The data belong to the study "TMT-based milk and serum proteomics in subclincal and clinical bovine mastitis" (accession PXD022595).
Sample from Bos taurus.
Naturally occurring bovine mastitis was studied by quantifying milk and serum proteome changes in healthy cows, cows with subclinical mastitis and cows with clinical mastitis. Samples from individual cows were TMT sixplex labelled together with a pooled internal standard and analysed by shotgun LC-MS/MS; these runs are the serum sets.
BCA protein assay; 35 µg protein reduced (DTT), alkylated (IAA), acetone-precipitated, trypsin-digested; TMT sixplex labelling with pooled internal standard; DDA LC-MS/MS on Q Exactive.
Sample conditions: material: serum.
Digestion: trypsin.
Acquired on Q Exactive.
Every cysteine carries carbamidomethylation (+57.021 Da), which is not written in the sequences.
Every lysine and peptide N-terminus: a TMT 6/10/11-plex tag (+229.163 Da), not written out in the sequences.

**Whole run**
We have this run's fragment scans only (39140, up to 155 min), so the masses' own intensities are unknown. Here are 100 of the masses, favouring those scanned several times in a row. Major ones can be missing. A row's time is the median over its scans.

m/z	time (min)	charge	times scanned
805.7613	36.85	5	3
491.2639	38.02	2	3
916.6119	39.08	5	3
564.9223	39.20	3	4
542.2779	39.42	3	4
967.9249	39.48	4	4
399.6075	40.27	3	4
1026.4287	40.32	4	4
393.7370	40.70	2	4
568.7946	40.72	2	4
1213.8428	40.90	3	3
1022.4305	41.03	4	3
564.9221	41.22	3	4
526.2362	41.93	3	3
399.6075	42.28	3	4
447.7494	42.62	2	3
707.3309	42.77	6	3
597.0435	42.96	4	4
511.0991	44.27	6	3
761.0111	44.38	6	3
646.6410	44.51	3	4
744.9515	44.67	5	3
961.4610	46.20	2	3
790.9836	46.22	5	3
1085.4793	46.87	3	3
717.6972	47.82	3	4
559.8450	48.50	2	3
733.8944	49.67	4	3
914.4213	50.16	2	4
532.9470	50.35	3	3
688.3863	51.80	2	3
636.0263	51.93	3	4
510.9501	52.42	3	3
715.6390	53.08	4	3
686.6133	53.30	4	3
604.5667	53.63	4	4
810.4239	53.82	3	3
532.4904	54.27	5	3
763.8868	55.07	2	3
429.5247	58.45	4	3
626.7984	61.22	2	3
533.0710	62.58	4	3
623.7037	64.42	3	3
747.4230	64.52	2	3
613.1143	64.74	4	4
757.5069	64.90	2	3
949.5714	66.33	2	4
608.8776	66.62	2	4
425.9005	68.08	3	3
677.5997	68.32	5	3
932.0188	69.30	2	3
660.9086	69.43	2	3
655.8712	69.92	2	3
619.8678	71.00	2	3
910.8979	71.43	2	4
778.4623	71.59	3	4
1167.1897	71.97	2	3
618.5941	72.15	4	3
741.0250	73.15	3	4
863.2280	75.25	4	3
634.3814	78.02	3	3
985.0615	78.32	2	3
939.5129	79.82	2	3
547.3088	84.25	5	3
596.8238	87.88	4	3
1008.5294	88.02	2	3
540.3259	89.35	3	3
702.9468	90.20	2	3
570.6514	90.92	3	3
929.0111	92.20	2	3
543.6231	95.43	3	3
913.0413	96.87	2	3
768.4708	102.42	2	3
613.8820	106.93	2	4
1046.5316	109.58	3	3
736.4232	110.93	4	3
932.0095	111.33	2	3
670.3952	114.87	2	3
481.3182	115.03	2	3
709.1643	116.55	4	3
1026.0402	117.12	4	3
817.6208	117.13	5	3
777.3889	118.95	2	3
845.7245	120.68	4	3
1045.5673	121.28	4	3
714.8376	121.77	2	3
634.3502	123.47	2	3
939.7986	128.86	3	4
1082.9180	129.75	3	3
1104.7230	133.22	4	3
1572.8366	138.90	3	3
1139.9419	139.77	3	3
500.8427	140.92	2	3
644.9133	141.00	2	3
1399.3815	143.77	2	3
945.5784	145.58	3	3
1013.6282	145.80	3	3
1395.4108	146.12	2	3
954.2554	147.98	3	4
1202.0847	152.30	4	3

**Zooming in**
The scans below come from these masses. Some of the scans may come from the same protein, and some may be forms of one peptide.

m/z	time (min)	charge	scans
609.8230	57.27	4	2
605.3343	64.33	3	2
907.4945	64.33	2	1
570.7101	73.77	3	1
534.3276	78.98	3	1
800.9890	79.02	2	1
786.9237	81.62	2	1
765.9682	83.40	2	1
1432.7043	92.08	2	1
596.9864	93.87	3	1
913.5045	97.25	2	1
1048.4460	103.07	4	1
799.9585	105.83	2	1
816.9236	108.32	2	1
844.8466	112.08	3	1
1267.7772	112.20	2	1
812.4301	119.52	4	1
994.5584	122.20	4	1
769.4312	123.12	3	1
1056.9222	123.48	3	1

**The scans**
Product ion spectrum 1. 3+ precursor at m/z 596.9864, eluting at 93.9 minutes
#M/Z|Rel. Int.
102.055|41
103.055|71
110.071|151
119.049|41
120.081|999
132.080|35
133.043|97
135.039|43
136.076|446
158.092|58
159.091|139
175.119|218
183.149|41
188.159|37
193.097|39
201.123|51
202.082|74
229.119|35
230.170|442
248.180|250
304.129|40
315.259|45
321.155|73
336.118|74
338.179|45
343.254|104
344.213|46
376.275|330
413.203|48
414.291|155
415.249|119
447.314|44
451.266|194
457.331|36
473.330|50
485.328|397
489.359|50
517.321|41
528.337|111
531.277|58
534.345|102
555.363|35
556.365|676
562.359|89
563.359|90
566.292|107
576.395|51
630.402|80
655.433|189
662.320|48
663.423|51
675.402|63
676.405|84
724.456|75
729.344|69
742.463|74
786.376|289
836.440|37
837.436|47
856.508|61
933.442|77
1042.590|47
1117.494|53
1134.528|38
Putative peptide: LAAAVSNFGYDLYR
Confidence: 0.99
Protein: Pigment epithelium-derived factor (SERPINF1, Q95121)
Identified fragments: F immonium 120.081, Y immonium 136.076, y1-NH3 158.092, y1 175.119, internal-DL-CO 201.123, internal-SN 202.082, internal-DL 229.119, tag ion 230.170, a1 315.259, y2-NH3 321.155, internal-GYD 336.118, y2 338.179, b1 343.254, b2 414.291, y3 451.266, a3 457.331, b3 485.328, b4 556.365, y4 566.292, b5 655.433, b6-H2O 724.456, b6 742.463, y6 786.376, b7 856.508, y7 933.442, b9-H2O 1042.590, y9-NH3 1117.494, y9 1134.528

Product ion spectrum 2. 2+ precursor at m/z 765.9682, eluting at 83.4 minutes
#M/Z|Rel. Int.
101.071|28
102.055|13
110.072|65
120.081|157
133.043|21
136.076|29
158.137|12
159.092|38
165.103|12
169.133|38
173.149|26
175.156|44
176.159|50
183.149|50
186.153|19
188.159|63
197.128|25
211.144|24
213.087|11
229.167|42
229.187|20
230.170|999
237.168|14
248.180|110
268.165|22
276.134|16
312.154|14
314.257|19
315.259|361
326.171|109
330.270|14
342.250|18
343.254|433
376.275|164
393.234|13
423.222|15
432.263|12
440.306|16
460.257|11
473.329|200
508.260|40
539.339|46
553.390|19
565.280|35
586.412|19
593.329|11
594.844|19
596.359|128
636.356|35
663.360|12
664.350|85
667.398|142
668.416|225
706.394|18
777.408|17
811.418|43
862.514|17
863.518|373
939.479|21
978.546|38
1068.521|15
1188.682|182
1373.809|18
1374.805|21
Putative peptide: IPLDPVAGYK
Confidence: 0.99
Protein: Alpha-2-HS-glycoprotein (AHSG, P12763)
Identified fragments: Y immonium 136.076, internal-PV-CO 169.133, internal-PL-CO 183.149, internal-PV 197.128, internal-PL 211.144, internal-DP 213.087, tag ion 230.170, internal-PVA 268.165, internal-DPV 312.154, a1 315.259, internal-PLD 326.171, b1 343.254, y1 376.275, internal-PLDP 423.222, y6(2+) 432.263, b2 440.306, y2 539.339, b3 553.390, internal-PLDPVA 593.329, y9(2+) 594.844, y3 596.359, y4 667.398, b4 668.416, y6 863.518, y7 978.546, y9 1188.682

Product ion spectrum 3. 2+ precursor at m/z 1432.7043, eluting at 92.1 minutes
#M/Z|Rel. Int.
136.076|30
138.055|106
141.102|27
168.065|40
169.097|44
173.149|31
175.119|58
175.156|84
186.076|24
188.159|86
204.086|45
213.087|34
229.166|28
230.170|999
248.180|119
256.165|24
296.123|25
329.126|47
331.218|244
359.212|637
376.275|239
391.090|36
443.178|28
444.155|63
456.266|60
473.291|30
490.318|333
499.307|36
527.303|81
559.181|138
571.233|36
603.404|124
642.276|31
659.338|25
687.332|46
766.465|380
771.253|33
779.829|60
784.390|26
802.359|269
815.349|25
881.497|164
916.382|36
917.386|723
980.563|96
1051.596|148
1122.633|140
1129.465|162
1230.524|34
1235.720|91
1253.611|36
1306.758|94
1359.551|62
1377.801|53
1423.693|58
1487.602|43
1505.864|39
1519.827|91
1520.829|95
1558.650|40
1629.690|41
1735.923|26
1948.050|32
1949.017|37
Putative peptide: EPACDDPDTEQAALAAVDYINK
Confidence: 0.99
Protein: Alpha-2-HS-glycoprotein (AHSG, P12763)
Identified fragments: Y immonium 136.076, internal-PA-CO 141.102, internal-PA 169.097, internal-DP 213.087, tag ion 230.170, internal-AAL 256.165, internal-PAC 329.126, a1 331.218, b1 359.212, y1 376.275, internal-CDD 391.090, internal-PDTE 443.178, internal-PACD 444.155, b2 456.266, y2-NH3 473.291, y2 490.318, a3 499.307, b3 527.303, internal-PACDD 559.181, internal-PDTEQ 571.233, y3 603.404, internal-PDTEQA 642.276, a4 659.338, b4 687.332, y4 766.465, b5 802.359, y5 881.497, b6 917.386, y6 980.563, y7 1051.596, y8 1122.633, b8 1129.465, b9 1230.524, y9 1235.720, y21(2+) 1253.611, y10 1306.758, b10 1359.551, y11 1377.801, prec-H2O(2+) 1423.693, b11 1487.602, y12 1505.864, b12 1558.650, b13 1629.690, y14 1735.923

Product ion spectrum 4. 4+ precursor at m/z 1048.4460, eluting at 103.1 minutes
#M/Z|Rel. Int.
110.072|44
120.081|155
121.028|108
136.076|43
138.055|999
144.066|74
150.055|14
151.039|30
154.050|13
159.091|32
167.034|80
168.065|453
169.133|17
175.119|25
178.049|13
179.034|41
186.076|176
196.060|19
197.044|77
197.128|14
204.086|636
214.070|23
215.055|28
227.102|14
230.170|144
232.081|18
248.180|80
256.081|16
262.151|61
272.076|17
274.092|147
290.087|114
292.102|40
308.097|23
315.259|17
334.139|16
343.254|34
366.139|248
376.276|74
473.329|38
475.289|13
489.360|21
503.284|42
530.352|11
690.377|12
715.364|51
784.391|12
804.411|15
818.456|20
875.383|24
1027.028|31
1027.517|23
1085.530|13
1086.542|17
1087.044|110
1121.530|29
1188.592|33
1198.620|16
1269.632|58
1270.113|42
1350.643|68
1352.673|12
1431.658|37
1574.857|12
Putative peptide: LCPDCPLLAPLN(+2220.77)DSR
Confidence: 0.90
Protein: Alpha-2-HS-glycoprotein (AHSG, P12763)
Identified fragments: HexNAc fragment 138.055, HexNAc fragment 144.066, HexNAc-2H2O 168.065, y1 175.119, HexNAc-H2O 186.076, HexNAc 204.086, tag ion 230.170, y2 262.151, NeuAc-H2O 274.092, NeuGc-H2O 290.087, NeuAc 292.102, NeuGc 308.097, a1 315.259, b1 343.254, HexHexNAc 366.139, a2 475.289, b2 503.284, b4 715.364, b7 1085.530, b7 13C 1086.542, Y1(2+) 1087.044, Y2(2+) 1188.592, b8 1198.620, Y4(2+) 1350.643, y12-H2O 1352.673, Y5(2+) 1431.658

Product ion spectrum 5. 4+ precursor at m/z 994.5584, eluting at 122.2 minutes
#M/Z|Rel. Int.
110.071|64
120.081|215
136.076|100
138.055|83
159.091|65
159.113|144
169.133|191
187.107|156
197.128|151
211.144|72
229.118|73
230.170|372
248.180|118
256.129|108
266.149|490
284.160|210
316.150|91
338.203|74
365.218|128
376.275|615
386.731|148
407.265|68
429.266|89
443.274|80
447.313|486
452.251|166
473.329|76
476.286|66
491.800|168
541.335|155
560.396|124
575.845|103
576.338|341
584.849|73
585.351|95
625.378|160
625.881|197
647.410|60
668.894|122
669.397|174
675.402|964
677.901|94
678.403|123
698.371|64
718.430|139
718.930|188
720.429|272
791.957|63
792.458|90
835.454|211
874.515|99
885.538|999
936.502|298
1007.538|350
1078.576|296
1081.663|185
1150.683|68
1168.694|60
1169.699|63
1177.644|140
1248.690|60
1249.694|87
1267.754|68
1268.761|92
Putative peptide: AQFVPLPVSVSVEFAVAATDCIAKEVVDPTK
Confidence: 0.90
Protein: Alpha-2-HS-glycoprotein (AHSG, P12763)
Identified fragments: F immonium 120.081, tag ion 230.170, internal-PVS-H2O 266.149, internal-PVS 284.160, internal-SVE 316.150, y1 376.275, internal-VPLP 407.265, b2 429.266, b3 576.338, a4 647.410, b4 675.402, b6 885.538, b8 1081.663, b9-H2O 1150.683, b9 1168.694, b9 13C 1169.699, b10 1267.754, b10 13C 1268.761

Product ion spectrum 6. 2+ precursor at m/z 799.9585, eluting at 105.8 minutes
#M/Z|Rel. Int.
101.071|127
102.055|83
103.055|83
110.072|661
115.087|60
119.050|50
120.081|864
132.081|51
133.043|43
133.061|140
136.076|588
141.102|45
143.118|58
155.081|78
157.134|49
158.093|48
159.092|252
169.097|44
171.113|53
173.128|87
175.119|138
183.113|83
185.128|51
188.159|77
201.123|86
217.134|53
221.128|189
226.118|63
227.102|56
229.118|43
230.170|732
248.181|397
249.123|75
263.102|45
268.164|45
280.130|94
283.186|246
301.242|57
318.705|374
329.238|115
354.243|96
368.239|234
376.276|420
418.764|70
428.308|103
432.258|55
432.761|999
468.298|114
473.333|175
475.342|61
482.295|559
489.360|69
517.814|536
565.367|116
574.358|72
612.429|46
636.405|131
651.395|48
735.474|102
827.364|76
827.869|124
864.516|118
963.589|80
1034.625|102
Putative peptide: VVHAVEVALATFN
Confidence: 0.99
Protein: Alpha-2-HS-glycoprotein (AHSG, P12763)
Identified fragments: E immonium 102.055, H immonium 110.072, F immonium 120.081, y1 133.061, internal-AV-CO 143.118, internal-AL-CO 157.134, internal-AV 171.113, internal-AL 185.128, internal-VE-CO 201.123, internal-TF-CO 221.128, internal-VE 229.118, tag ion 230.170, internal-TF 249.123, y2-NH3 263.102, y2 280.130, a1 301.242, b1 329.238, b2 428.308, b6(2+) 432.761, b7(2+) 482.295, b8(2+) 517.814, b3 565.367, b9(2+) 574.358, b4 636.405, b11-H2O(2+) 651.395, b5 735.474, b6 864.516, b7 963.589, b8 1034.625

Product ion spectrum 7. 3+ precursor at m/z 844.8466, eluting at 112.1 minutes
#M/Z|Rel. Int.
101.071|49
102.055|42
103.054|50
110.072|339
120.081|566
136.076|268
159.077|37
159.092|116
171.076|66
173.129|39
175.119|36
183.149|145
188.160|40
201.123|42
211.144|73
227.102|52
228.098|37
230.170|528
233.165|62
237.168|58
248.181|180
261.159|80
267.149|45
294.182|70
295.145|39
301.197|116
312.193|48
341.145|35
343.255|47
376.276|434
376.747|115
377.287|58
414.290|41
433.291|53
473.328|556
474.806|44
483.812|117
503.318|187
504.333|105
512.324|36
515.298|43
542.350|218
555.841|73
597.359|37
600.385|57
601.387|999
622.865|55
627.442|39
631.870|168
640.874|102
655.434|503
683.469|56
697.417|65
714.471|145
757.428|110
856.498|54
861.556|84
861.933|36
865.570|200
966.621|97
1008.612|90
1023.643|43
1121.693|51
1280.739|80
Putative peptide: IAQLPLTGSTSIIFFLPQK
Confidence: 0.99
Protein: Pigment epithelium-derived factor (SERPINF1, Q95121)
Identified fragments: Q immonium 101.071, F immonium 120.081, internal-TG 159.077, internal-SI-CO 173.129, internal-LP-CO 183.149, internal-SI 201.123, internal-LP 211.144, tag ion 230.170, internal-IF-CO 233.165, internal-IF 261.159, internal-FF-CO 267.149, internal-PLT-H2O 294.182, internal-FF 295.145, y3(2+) 301.197, internal-PLT 312.193, b1 343.255, y1 376.276, b2 414.290, y2 504.333, b3 542.350, y3 601.387, a4 627.442, b4 655.434, y4 714.471, b6 865.570, b7 966.621, y6 1008.612, b8 1023.643, y7 1121.693, b11-H2O 1280.739

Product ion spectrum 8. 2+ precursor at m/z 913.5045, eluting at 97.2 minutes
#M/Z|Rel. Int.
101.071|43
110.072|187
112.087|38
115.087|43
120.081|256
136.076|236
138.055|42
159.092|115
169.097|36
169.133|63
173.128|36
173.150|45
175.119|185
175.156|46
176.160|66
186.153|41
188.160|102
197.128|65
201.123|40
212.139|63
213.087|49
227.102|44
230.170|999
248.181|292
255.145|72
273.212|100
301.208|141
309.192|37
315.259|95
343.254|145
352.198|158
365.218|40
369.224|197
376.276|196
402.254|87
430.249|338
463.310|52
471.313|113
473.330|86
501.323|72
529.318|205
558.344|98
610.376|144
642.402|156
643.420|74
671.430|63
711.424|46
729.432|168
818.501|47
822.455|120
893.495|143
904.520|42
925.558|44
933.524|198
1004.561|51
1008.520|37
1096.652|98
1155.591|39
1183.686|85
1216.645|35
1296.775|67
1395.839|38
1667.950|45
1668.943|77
Putative peptide: LQSLFDAPDFSK
Confidence: 0.99
Protein: Pigment epithelium-derived factor (SERPINF1, Q95121)
Identified fragments: Q immonium 101.071, F immonium 120.081, tag ion 230.170, a1 315.259, b1 343.254, y1 376.276, y2 463.310, b2 471.313, b3 558.344, y3 610.376, b4 671.430, b5 818.501, y5 822.455, y6 893.495, b6 933.524, b7 1004.561, y7 1008.520, y8 1155.591, b9 1216.645
Another precursor seems to contribute: AEVLSPVVSVFVPPR/2 at m/z 913.04, with y1 175.119, y3 369.224, b2 430.249, b3 529.318, b4 642.402, b5 729.432, b7 925.558, y10 1096.652, y11 1183.686, y12 1296.775, y13 1395.839

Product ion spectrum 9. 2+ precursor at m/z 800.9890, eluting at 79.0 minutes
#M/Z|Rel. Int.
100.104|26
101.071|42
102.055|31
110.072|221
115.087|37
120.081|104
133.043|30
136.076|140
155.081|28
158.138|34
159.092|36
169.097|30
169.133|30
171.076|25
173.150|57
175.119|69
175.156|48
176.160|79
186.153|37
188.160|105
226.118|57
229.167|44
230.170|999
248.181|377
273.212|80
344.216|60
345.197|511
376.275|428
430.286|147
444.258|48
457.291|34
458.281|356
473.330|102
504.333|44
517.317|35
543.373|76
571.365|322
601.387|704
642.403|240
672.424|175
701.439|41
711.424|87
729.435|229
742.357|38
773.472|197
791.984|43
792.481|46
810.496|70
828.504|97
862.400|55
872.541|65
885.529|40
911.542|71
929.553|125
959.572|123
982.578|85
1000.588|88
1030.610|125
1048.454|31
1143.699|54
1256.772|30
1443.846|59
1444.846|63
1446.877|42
Putative peptide: DLLASVTAPQK
Confidence: 0.99
Protein: Pigment epithelium-derived factor (SERPINF1, Q95121)
Identified fragments: Q immonium 101.071, internal-AP 169.097, internal-PQ 226.118, tag ion 230.170, b1 345.197, y1 376.275, a2 430.286, b2 458.281, y2 504.333, a3 543.373, b3 571.365, y3 601.387, b4 642.403, y4 672.424, a5 701.439, b5-H2O 711.424, b5 729.435, y5 773.472, prec-H2O(2+) 791.984, prec-NH3(2+) 792.481, b6-H2O 810.496, b6 828.504, y6 872.541, b7-H2O 911.542, b7 929.553, y7 959.572, b8-H2O 982.578, b8 1000.588, y8 1030.610, y9 1143.699, y10 1256.772

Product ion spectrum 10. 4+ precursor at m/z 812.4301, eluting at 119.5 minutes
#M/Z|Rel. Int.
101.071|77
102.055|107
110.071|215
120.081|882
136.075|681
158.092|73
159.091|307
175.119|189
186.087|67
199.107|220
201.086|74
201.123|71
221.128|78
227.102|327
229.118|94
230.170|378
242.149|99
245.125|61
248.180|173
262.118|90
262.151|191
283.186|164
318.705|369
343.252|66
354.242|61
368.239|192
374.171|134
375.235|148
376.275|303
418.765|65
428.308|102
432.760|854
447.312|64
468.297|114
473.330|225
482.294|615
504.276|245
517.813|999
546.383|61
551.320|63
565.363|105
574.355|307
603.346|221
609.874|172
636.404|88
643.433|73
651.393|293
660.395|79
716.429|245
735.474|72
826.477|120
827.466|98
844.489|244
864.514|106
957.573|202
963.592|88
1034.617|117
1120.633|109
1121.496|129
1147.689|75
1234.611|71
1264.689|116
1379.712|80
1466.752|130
Putative peptide: VVHAVEVALATFNAESN(+0.98)GSYLQLVEISR
Confidence: 0.40
Not ruled out: another sequence or form, 0.60
Protein: Alpha-2-HS-glycoprotein (AHSG, P12763), if the peptide is right
Identified fragments: Q immonium 101.071, E immonium 102.055, H immonium 110.071, F immonium 120.081, Y immonium 136.075, y1-NH3 158.092, y1 175.119, internal-NA 186.087, internal-AE 201.086, internal-IS 201.123, internal-VE 229.118, tag ion 230.170, internal-LQ 242.149, y2-NH3 245.125, internal-FN 262.118, y2 262.151, b3(2+) 283.186, b4(2+) 318.705, b5(2+) 368.239, y3 375.235, b2 428.308, b6(2+) 432.760, b7(2+) 482.294, y4 504.276, b8(2+) 517.813, b3 565.363, b9(2+) 574.355, y5 603.346, b10(2+) 609.874, b4 636.404, b11-H2O(2+) 651.393, b11(2+) 660.395, y6 716.429, b5 735.474, b14(2+) 826.477, y7-NH3 827.466, y7 844.489, b6 864.514, y8 957.573, b8 1034.617, y9 1120.633, y11 1264.689, y12 1379.712, y13 1466.752

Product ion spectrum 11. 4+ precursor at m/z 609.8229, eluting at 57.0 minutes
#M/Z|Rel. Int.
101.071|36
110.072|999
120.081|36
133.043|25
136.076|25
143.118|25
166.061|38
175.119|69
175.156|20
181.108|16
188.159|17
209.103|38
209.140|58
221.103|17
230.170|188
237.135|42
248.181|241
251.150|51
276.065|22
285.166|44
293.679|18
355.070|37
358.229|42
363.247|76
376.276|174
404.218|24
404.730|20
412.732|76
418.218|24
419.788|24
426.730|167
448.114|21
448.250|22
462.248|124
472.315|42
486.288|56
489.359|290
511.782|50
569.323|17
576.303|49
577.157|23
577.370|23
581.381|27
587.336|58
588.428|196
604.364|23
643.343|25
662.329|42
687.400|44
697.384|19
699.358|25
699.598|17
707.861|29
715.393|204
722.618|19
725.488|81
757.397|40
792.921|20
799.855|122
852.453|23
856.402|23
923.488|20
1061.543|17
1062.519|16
Putative peptide: QQTQHAVEGDCDIHVLK
Confidence: 0.99
Protein: Alpha-2-HS-glycoprotein (AHSG, P12763)
Identified fragments: Q immonium 101.071, H immonium 110.072, C(cam) immonium 133.043, internal-HA-CO 181.108, internal-HA 209.103, internal-HV-CO 209.140, tag ion 230.170, internal-HV 237.135, internal-IH 251.150, internal-DC 276.065, b1 358.229, y4(2+) 363.247, y1 376.276, b5-NH3(2+) 418.218, y5(2+) 419.788, b5(2+) 426.730, internal-GDCD 448.114, b6(2+) 462.248, b2 486.288, y2 489.359, b7(2+) 511.782, b3-H2O 569.323, b8(2+) 576.303, b3 587.336, y3 588.428, y9(2+) 643.343, b10(2+) 662.329, a4 687.400, b4-H2O 697.384, y10(2+) 707.861, b4 715.393, y4 725.488, y11(2+) 757.397, y12(2+) 792.921, b12(2+) 799.855, b5 852.453, b13(2+) 856.402, b6 923.488

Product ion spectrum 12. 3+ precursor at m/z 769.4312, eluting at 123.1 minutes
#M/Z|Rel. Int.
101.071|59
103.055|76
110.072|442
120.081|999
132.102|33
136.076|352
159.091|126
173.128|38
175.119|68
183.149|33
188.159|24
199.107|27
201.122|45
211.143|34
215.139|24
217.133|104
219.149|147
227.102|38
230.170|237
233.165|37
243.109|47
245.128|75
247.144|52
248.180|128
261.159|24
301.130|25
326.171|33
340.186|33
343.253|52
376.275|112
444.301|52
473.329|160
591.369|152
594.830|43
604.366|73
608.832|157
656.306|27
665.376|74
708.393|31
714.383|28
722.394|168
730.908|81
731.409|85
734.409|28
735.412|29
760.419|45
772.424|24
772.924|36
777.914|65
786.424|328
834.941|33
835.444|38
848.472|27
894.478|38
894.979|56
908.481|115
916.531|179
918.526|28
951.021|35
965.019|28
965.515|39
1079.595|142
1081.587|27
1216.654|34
Putative peptide: LTFPLDYHLNQPFIFVL
Confidence: 0.99
Protein: Pigment epithelium-derived factor (SERPINF1, Q95121)
Identified fragments: Q immonium 101.071, H immonium 110.072, F immonium 120.081, y1 132.102, Y immonium 136.076, internal-PL-CO 183.149, internal-PL 211.143, internal-FP-CO 217.133, internal-FV-CO 219.149, tag ion 230.170, internal-FI-CO 233.165, internal-NQ 243.109, internal-FP 245.128, internal-FV 247.144, internal-FI 261.159, internal-YH 301.130, internal-PLD 326.171, b1 343.253, b2 444.301, b3 591.369, b8(2+) 608.832, b9(2+) 665.376, b10(2+) 722.394, b11-NH3(2+) 777.914, b11(2+) 786.424, b13(2+) 908.481, b6 916.531, b14(2+) 965.019, b14(2+) 13C 965.515, b7 1079.595, b8 1216.654

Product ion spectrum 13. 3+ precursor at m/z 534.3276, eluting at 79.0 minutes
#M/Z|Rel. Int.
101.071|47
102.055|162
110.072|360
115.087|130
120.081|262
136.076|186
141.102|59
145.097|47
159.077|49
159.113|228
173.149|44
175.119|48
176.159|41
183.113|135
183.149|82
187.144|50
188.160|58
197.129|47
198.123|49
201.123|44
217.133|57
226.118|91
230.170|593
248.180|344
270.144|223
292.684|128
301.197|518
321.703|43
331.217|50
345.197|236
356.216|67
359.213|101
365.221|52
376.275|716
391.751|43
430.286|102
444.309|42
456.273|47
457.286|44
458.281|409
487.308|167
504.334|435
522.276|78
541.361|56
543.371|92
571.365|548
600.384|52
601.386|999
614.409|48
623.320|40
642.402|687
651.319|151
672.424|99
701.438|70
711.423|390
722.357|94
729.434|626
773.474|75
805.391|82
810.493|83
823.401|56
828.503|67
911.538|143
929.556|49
Same neutral mass as scan 9, in a different charge state and at about the same time. Recurring here: that scan's b5, b6, b7, y1, y2, y3, y4 and y5.
Putative peptide: DLLASVTAPQK
Confidence: 0.99
Protein: Pigment epithelium-derived factor (SERPINF1, Q95121)
Identified fragments: Q immonium 101.071, internal-AS 159.077, internal-VT-H2O 183.113, internal-PQ-CO 198.123, internal-VT 201.123, internal-PQ 226.118, tag ion 230.170, internal-TAP 270.144, y3-NH3(2+) 292.684, y3(2+) 301.197, b1 345.197, y1 376.275, a2 430.286, b2 458.281, y2-NH3 487.308, y2 504.334, a3 543.371, b3 571.365, y3 601.386, a4 614.409, b4 642.402, y4 672.424, a5 701.438, b5-H2O 711.423, b5 729.434, y5 773.474, b6-H2O 810.493, b6 828.503, b7-H2O 911.538, b7 929.556

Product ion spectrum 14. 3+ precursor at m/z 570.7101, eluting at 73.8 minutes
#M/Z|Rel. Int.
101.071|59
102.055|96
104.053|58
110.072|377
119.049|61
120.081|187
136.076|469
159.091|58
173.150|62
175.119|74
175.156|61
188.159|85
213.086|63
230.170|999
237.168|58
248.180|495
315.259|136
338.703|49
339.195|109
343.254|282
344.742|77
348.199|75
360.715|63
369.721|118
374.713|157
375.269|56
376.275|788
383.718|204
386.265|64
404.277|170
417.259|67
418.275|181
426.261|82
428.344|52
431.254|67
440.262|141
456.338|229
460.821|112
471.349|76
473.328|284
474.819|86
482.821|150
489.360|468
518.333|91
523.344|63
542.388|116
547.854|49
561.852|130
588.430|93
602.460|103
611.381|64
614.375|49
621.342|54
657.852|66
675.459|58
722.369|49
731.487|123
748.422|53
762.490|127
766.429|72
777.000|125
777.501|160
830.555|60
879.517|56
Putative peptide: KTFISSVIK
Confidence: 0.99
Protein: Acidic mammalian chitinase (CHIA, Q95M17)
Identified fragments: F immonium 120.081, tag ion 230.170, b2(2+) 344.742, y1 376.275, b3(2+) 418.275, y2-H2O 471.349, b4(2+) 474.819, y2 489.360, b5(2+) 518.333, b6(2+) 561.852, y3 588.430, b7(2+) 611.381, y4 675.459, y5 762.490

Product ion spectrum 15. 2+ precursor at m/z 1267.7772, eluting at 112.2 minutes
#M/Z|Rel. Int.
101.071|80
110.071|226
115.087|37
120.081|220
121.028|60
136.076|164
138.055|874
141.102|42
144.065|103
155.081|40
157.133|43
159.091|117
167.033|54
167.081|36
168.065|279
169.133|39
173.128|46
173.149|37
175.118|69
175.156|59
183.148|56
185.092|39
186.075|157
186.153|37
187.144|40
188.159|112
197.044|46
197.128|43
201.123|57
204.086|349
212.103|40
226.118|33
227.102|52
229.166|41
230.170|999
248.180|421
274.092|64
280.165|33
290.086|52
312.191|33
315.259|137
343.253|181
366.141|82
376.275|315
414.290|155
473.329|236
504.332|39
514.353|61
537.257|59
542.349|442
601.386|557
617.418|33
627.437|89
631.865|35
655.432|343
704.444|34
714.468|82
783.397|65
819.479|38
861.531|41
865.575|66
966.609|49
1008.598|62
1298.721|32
Putative peptide: IAQLPLTGSTSIIFFLPQK picked at isotope +2
Confidence: 0.90
Protein: Pigment epithelium-derived factor (SERPINF1, Q95121)
Identified fragments: Q immonium 101.071, F immonium 120.081, tag ion 230.170, internal-PLT 312.191, a1 315.259, b1 343.253, y1 376.275, b2 414.290, y2 504.332, a3 514.353, b3 542.349, y3 601.386, a4 627.437, b4 655.432, y4 714.468, y5 861.531, b6 865.575, b7 966.609, y6 1008.598

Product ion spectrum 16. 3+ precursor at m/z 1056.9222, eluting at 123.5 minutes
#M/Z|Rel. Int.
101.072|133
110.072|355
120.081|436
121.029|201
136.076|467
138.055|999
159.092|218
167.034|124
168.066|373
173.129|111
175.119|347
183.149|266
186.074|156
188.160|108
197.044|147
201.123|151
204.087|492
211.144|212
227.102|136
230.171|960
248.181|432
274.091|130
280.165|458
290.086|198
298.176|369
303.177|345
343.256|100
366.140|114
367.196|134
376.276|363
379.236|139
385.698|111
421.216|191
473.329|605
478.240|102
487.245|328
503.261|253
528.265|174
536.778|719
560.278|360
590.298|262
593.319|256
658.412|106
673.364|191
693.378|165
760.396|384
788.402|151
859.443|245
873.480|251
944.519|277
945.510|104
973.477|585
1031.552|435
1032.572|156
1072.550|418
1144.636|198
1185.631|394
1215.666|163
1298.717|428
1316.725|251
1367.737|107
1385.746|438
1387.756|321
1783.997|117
Putative peptide: SGESPTANVLLSPLSVATALSALSLGAEQR
Confidence: 0.90
Protein: Pigment epithelium-derived factor (SERPINF1, Q95121)
Identified fragments: Q immonium 101.072, y1 175.119, tag ion 230.171, internal-LSP-H2O 280.165, internal-LSP 298.176, y2 303.177, b3 503.261, y5 560.278, b4 590.298, y6 673.364, y7 760.396, b6 788.402, b7 859.443, y8 873.480, y9 944.519, b8 973.477, y10 1031.552, b9 1072.550, y11 1144.636, b10 1185.631, y12 1215.666, b11 1298.717, y13 1316.725, b12-H2O 1367.737, b12 1385.746, y14 1387.756, y18 1783.997

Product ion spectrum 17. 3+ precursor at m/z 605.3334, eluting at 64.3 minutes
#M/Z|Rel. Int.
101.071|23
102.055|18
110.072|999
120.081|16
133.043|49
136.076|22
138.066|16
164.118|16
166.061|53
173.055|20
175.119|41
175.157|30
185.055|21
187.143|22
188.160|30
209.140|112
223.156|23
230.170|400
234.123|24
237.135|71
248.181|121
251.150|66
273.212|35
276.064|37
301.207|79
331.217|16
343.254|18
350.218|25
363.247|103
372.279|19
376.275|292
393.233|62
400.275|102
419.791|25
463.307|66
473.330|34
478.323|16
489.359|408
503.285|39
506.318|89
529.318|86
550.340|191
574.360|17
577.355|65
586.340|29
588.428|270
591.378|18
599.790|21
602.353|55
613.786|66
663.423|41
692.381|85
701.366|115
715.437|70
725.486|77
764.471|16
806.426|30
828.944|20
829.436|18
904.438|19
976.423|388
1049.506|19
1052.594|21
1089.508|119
Compared with scan 11, this peptide measures about 622.28 Da lighter. Shared peaks include that scan's y1, y2, y3, y4, y4(2+) and y5(2+). Shifted by that mass: that scan's b6 to 301.207 (b1 here).
Putative peptide: AVEGDCDIHVLK
Confidence: 0.99
Protein: Alpha-2-HS-glycoprotein (AHSG, P12763)
Identified fragments: E immonium 102.055, H immonium 110.072, C(cam) immonium 133.043, internal-GD 173.055, internal-HV-CO 209.140, internal-IH-CO 223.156, tag ion 230.170, internal-HV 237.135, internal-IH 251.150, a1 273.212, internal-DC 276.064, b1 301.207, internal-IHV 350.218, y4(2+) 363.247, a2 372.279, y1 376.275, b2 400.275, y5(2+) 419.791, y2 489.359, b3 529.318, b4 586.340, y3 588.428, b9(2+) 613.786, b5 701.366, y4 725.486, b7 976.423, b8 1089.508

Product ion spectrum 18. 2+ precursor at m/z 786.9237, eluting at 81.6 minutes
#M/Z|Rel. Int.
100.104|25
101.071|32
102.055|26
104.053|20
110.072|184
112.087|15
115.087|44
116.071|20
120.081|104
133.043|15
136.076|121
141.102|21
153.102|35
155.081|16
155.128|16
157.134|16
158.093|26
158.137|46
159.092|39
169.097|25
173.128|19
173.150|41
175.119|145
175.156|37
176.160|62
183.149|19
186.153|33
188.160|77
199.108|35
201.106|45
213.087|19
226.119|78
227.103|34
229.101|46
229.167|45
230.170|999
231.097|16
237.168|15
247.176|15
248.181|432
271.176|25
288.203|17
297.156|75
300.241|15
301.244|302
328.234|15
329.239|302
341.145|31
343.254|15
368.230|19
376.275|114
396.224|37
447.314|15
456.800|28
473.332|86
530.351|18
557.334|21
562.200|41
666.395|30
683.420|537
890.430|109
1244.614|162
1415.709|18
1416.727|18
Putative peptide: VPMMSDPQAVLR
Confidence: 0.90
Protein: Pigment epithelium-derived factor (SERPINF1, Q95121)
Identified fragments: Q immonium 101.071, M immonium 104.053, R-NH3 immonium 112.087, y1-NH3 158.093, y1 175.119, tag ion 230.170, y2-NH3 271.176, y2 288.203, internal-PQA 297.156, a1 301.244, b1 329.239, internal-DPQ 341.145, internal-PQAV 396.224, b3 557.334, internal-PMMSD 562.200, y6-NH3 666.395, y6 683.420, b6 890.430, y11 1244.614

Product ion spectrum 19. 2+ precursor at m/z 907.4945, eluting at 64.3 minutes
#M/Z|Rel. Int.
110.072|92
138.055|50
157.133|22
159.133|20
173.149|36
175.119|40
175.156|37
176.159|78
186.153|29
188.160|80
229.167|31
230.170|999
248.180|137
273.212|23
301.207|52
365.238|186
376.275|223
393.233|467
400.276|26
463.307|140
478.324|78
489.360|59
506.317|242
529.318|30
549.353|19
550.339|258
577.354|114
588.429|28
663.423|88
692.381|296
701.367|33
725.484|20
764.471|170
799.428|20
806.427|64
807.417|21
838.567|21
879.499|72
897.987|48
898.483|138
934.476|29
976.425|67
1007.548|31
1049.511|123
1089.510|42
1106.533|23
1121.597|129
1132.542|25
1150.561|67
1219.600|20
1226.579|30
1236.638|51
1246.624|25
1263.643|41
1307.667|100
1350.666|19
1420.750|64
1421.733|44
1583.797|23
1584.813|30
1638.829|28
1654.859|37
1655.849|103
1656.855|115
Same neutral mass as scan 17, in a different charge state and at about the same time. The peaks in common include scan 17's b3, b5, b7, b8, y1, y2, y3 and y4.
Putative peptide: AVEGDCDIHVLK
Confidence: 0.95
Protein: Alpha-2-HS-glycoprotein (AHSG, P12763)
Identified fragments: H immonium 110.072, tag ion 230.170, a1 273.212, b1 301.207, y1 376.275, b2 400.276, y2 489.360, b3 529.318, y3 588.429, b5 701.367, y4 725.484, y5 838.567, b7 976.425, b8 1089.510

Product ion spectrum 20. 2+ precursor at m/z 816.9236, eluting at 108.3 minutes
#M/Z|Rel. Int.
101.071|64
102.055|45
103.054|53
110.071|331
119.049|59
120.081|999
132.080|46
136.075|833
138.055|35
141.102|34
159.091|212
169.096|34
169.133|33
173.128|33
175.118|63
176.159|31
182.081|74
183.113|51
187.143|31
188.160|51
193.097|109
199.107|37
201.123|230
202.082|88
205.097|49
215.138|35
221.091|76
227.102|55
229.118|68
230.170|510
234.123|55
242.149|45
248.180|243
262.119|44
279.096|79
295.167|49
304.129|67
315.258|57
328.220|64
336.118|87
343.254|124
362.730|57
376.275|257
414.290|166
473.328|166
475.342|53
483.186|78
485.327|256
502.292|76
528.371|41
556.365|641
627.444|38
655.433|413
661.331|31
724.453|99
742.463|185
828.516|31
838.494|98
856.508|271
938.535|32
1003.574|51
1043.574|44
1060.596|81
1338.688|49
Against scan 1, the neutral mass is about 156.10 Da lighter. The peaks in common include scan 1's b1, b2, b3, b4, b5, b6 and b7. Moved by the same mass: scan 1's y2 to 182.081 (y1 here), y3 to 295.167 (y2 here).
Putative peptide: LAAAVSNFGYDLY
Confidence: 0.99
Protein: Pigment epithelium-derived factor (SERPINF1, Q95121)
Identified fragments: F immonium 120.081, Y immonium 136.075, y1 182.081, internal-GY-CO 193.097, internal-DL-CO 201.123, internal-SN 202.082, internal-FG 205.097, internal-GY 221.091, internal-DL 229.118, tag ion 230.170, internal-NF-CO 234.123, internal-AAV 242.149, internal-NF 262.119, internal-YD 279.096, y2 295.167, a1 315.258, internal-GYD 336.118, b1 343.254, b2 414.290, internal-FGYD 483.186, b3 485.327, a4 528.371, b4 556.365, b5 655.433, b6-H2O 724.453, b6 742.463, a7 828.516, b7-H2O 838.494, b7 856.508, b8 1003.574, b9-NH3 1043.574, b9 1060.596, b11 1338.688

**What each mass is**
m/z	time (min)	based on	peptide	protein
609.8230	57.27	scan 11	QQTQHAVEGDCDIHVLK	AHSG
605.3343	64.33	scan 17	AVEGDCDIHVLK	AHSG
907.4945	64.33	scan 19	AVEGDCDIHVLK	AHSG
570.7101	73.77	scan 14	KTFISSVIK	CHIA
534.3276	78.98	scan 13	DLLASVTAPQK	SERPINF1
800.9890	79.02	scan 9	DLLASVTAPQK	SERPINF1
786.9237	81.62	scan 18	VPMMSDPQAVLR	SERPINF1
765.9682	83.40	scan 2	IPLDPVAGYK	AHSG
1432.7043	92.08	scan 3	EPACDDPDTEQAALAAVDYINK	AHSG
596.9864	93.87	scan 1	LAAAVSNFGYDLYR	SERPINF1
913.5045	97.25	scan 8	LQSLFDAPDFSK	SERPINF1
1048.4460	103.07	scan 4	LCPDCPLLAPLN(+2220.77)DSR	AHSG
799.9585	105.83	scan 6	VVHAVEVALATFN	AHSG
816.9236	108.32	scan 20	LAAAVSNFGYDLY	SERPINF1
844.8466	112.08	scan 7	IAQLPLTGSTSIIFFLPQK	SERPINF1
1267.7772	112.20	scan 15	IAQLPLTGSTSIIFFLPQK picked at isotope +2	SERPINF1
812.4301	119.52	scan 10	VVHAVEVALATFNAESN(+0.98)GSYLQLVEISR (only a guess)	AHSG, if the peptide is right
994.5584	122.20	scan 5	AQFVPLPVSVSVEFAVAATDCIAKEVVDPTK	AHSG
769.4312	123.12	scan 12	LTFPLDYHLNQPFIFVL	SERPINF1
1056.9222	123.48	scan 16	SGESPTANVLLSPLSVATALSALSLGAEQR	SERPINF1

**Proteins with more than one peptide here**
- Scans 1, 7, 8, 9, 12, 13, 15, 16, 18 and 20: 8 peptides of Pigment epithelium-derived factor (SERPINF1, Q95121). These scans cover residues 52-65, 68-97, 122-132, 239-250, 261-279, 332-343 and 380-396 of its 416 residues.
- Scans 2, 3, 4, 5, 6, 11, 17 and 19: 7 peptides of Alpha-2-HS-glycoprotein (AHSG, P12763). These scans cover residues 19-50, 104-120, 145-172 and 188-218 of its 359 residues. Scan 10 may belong here too.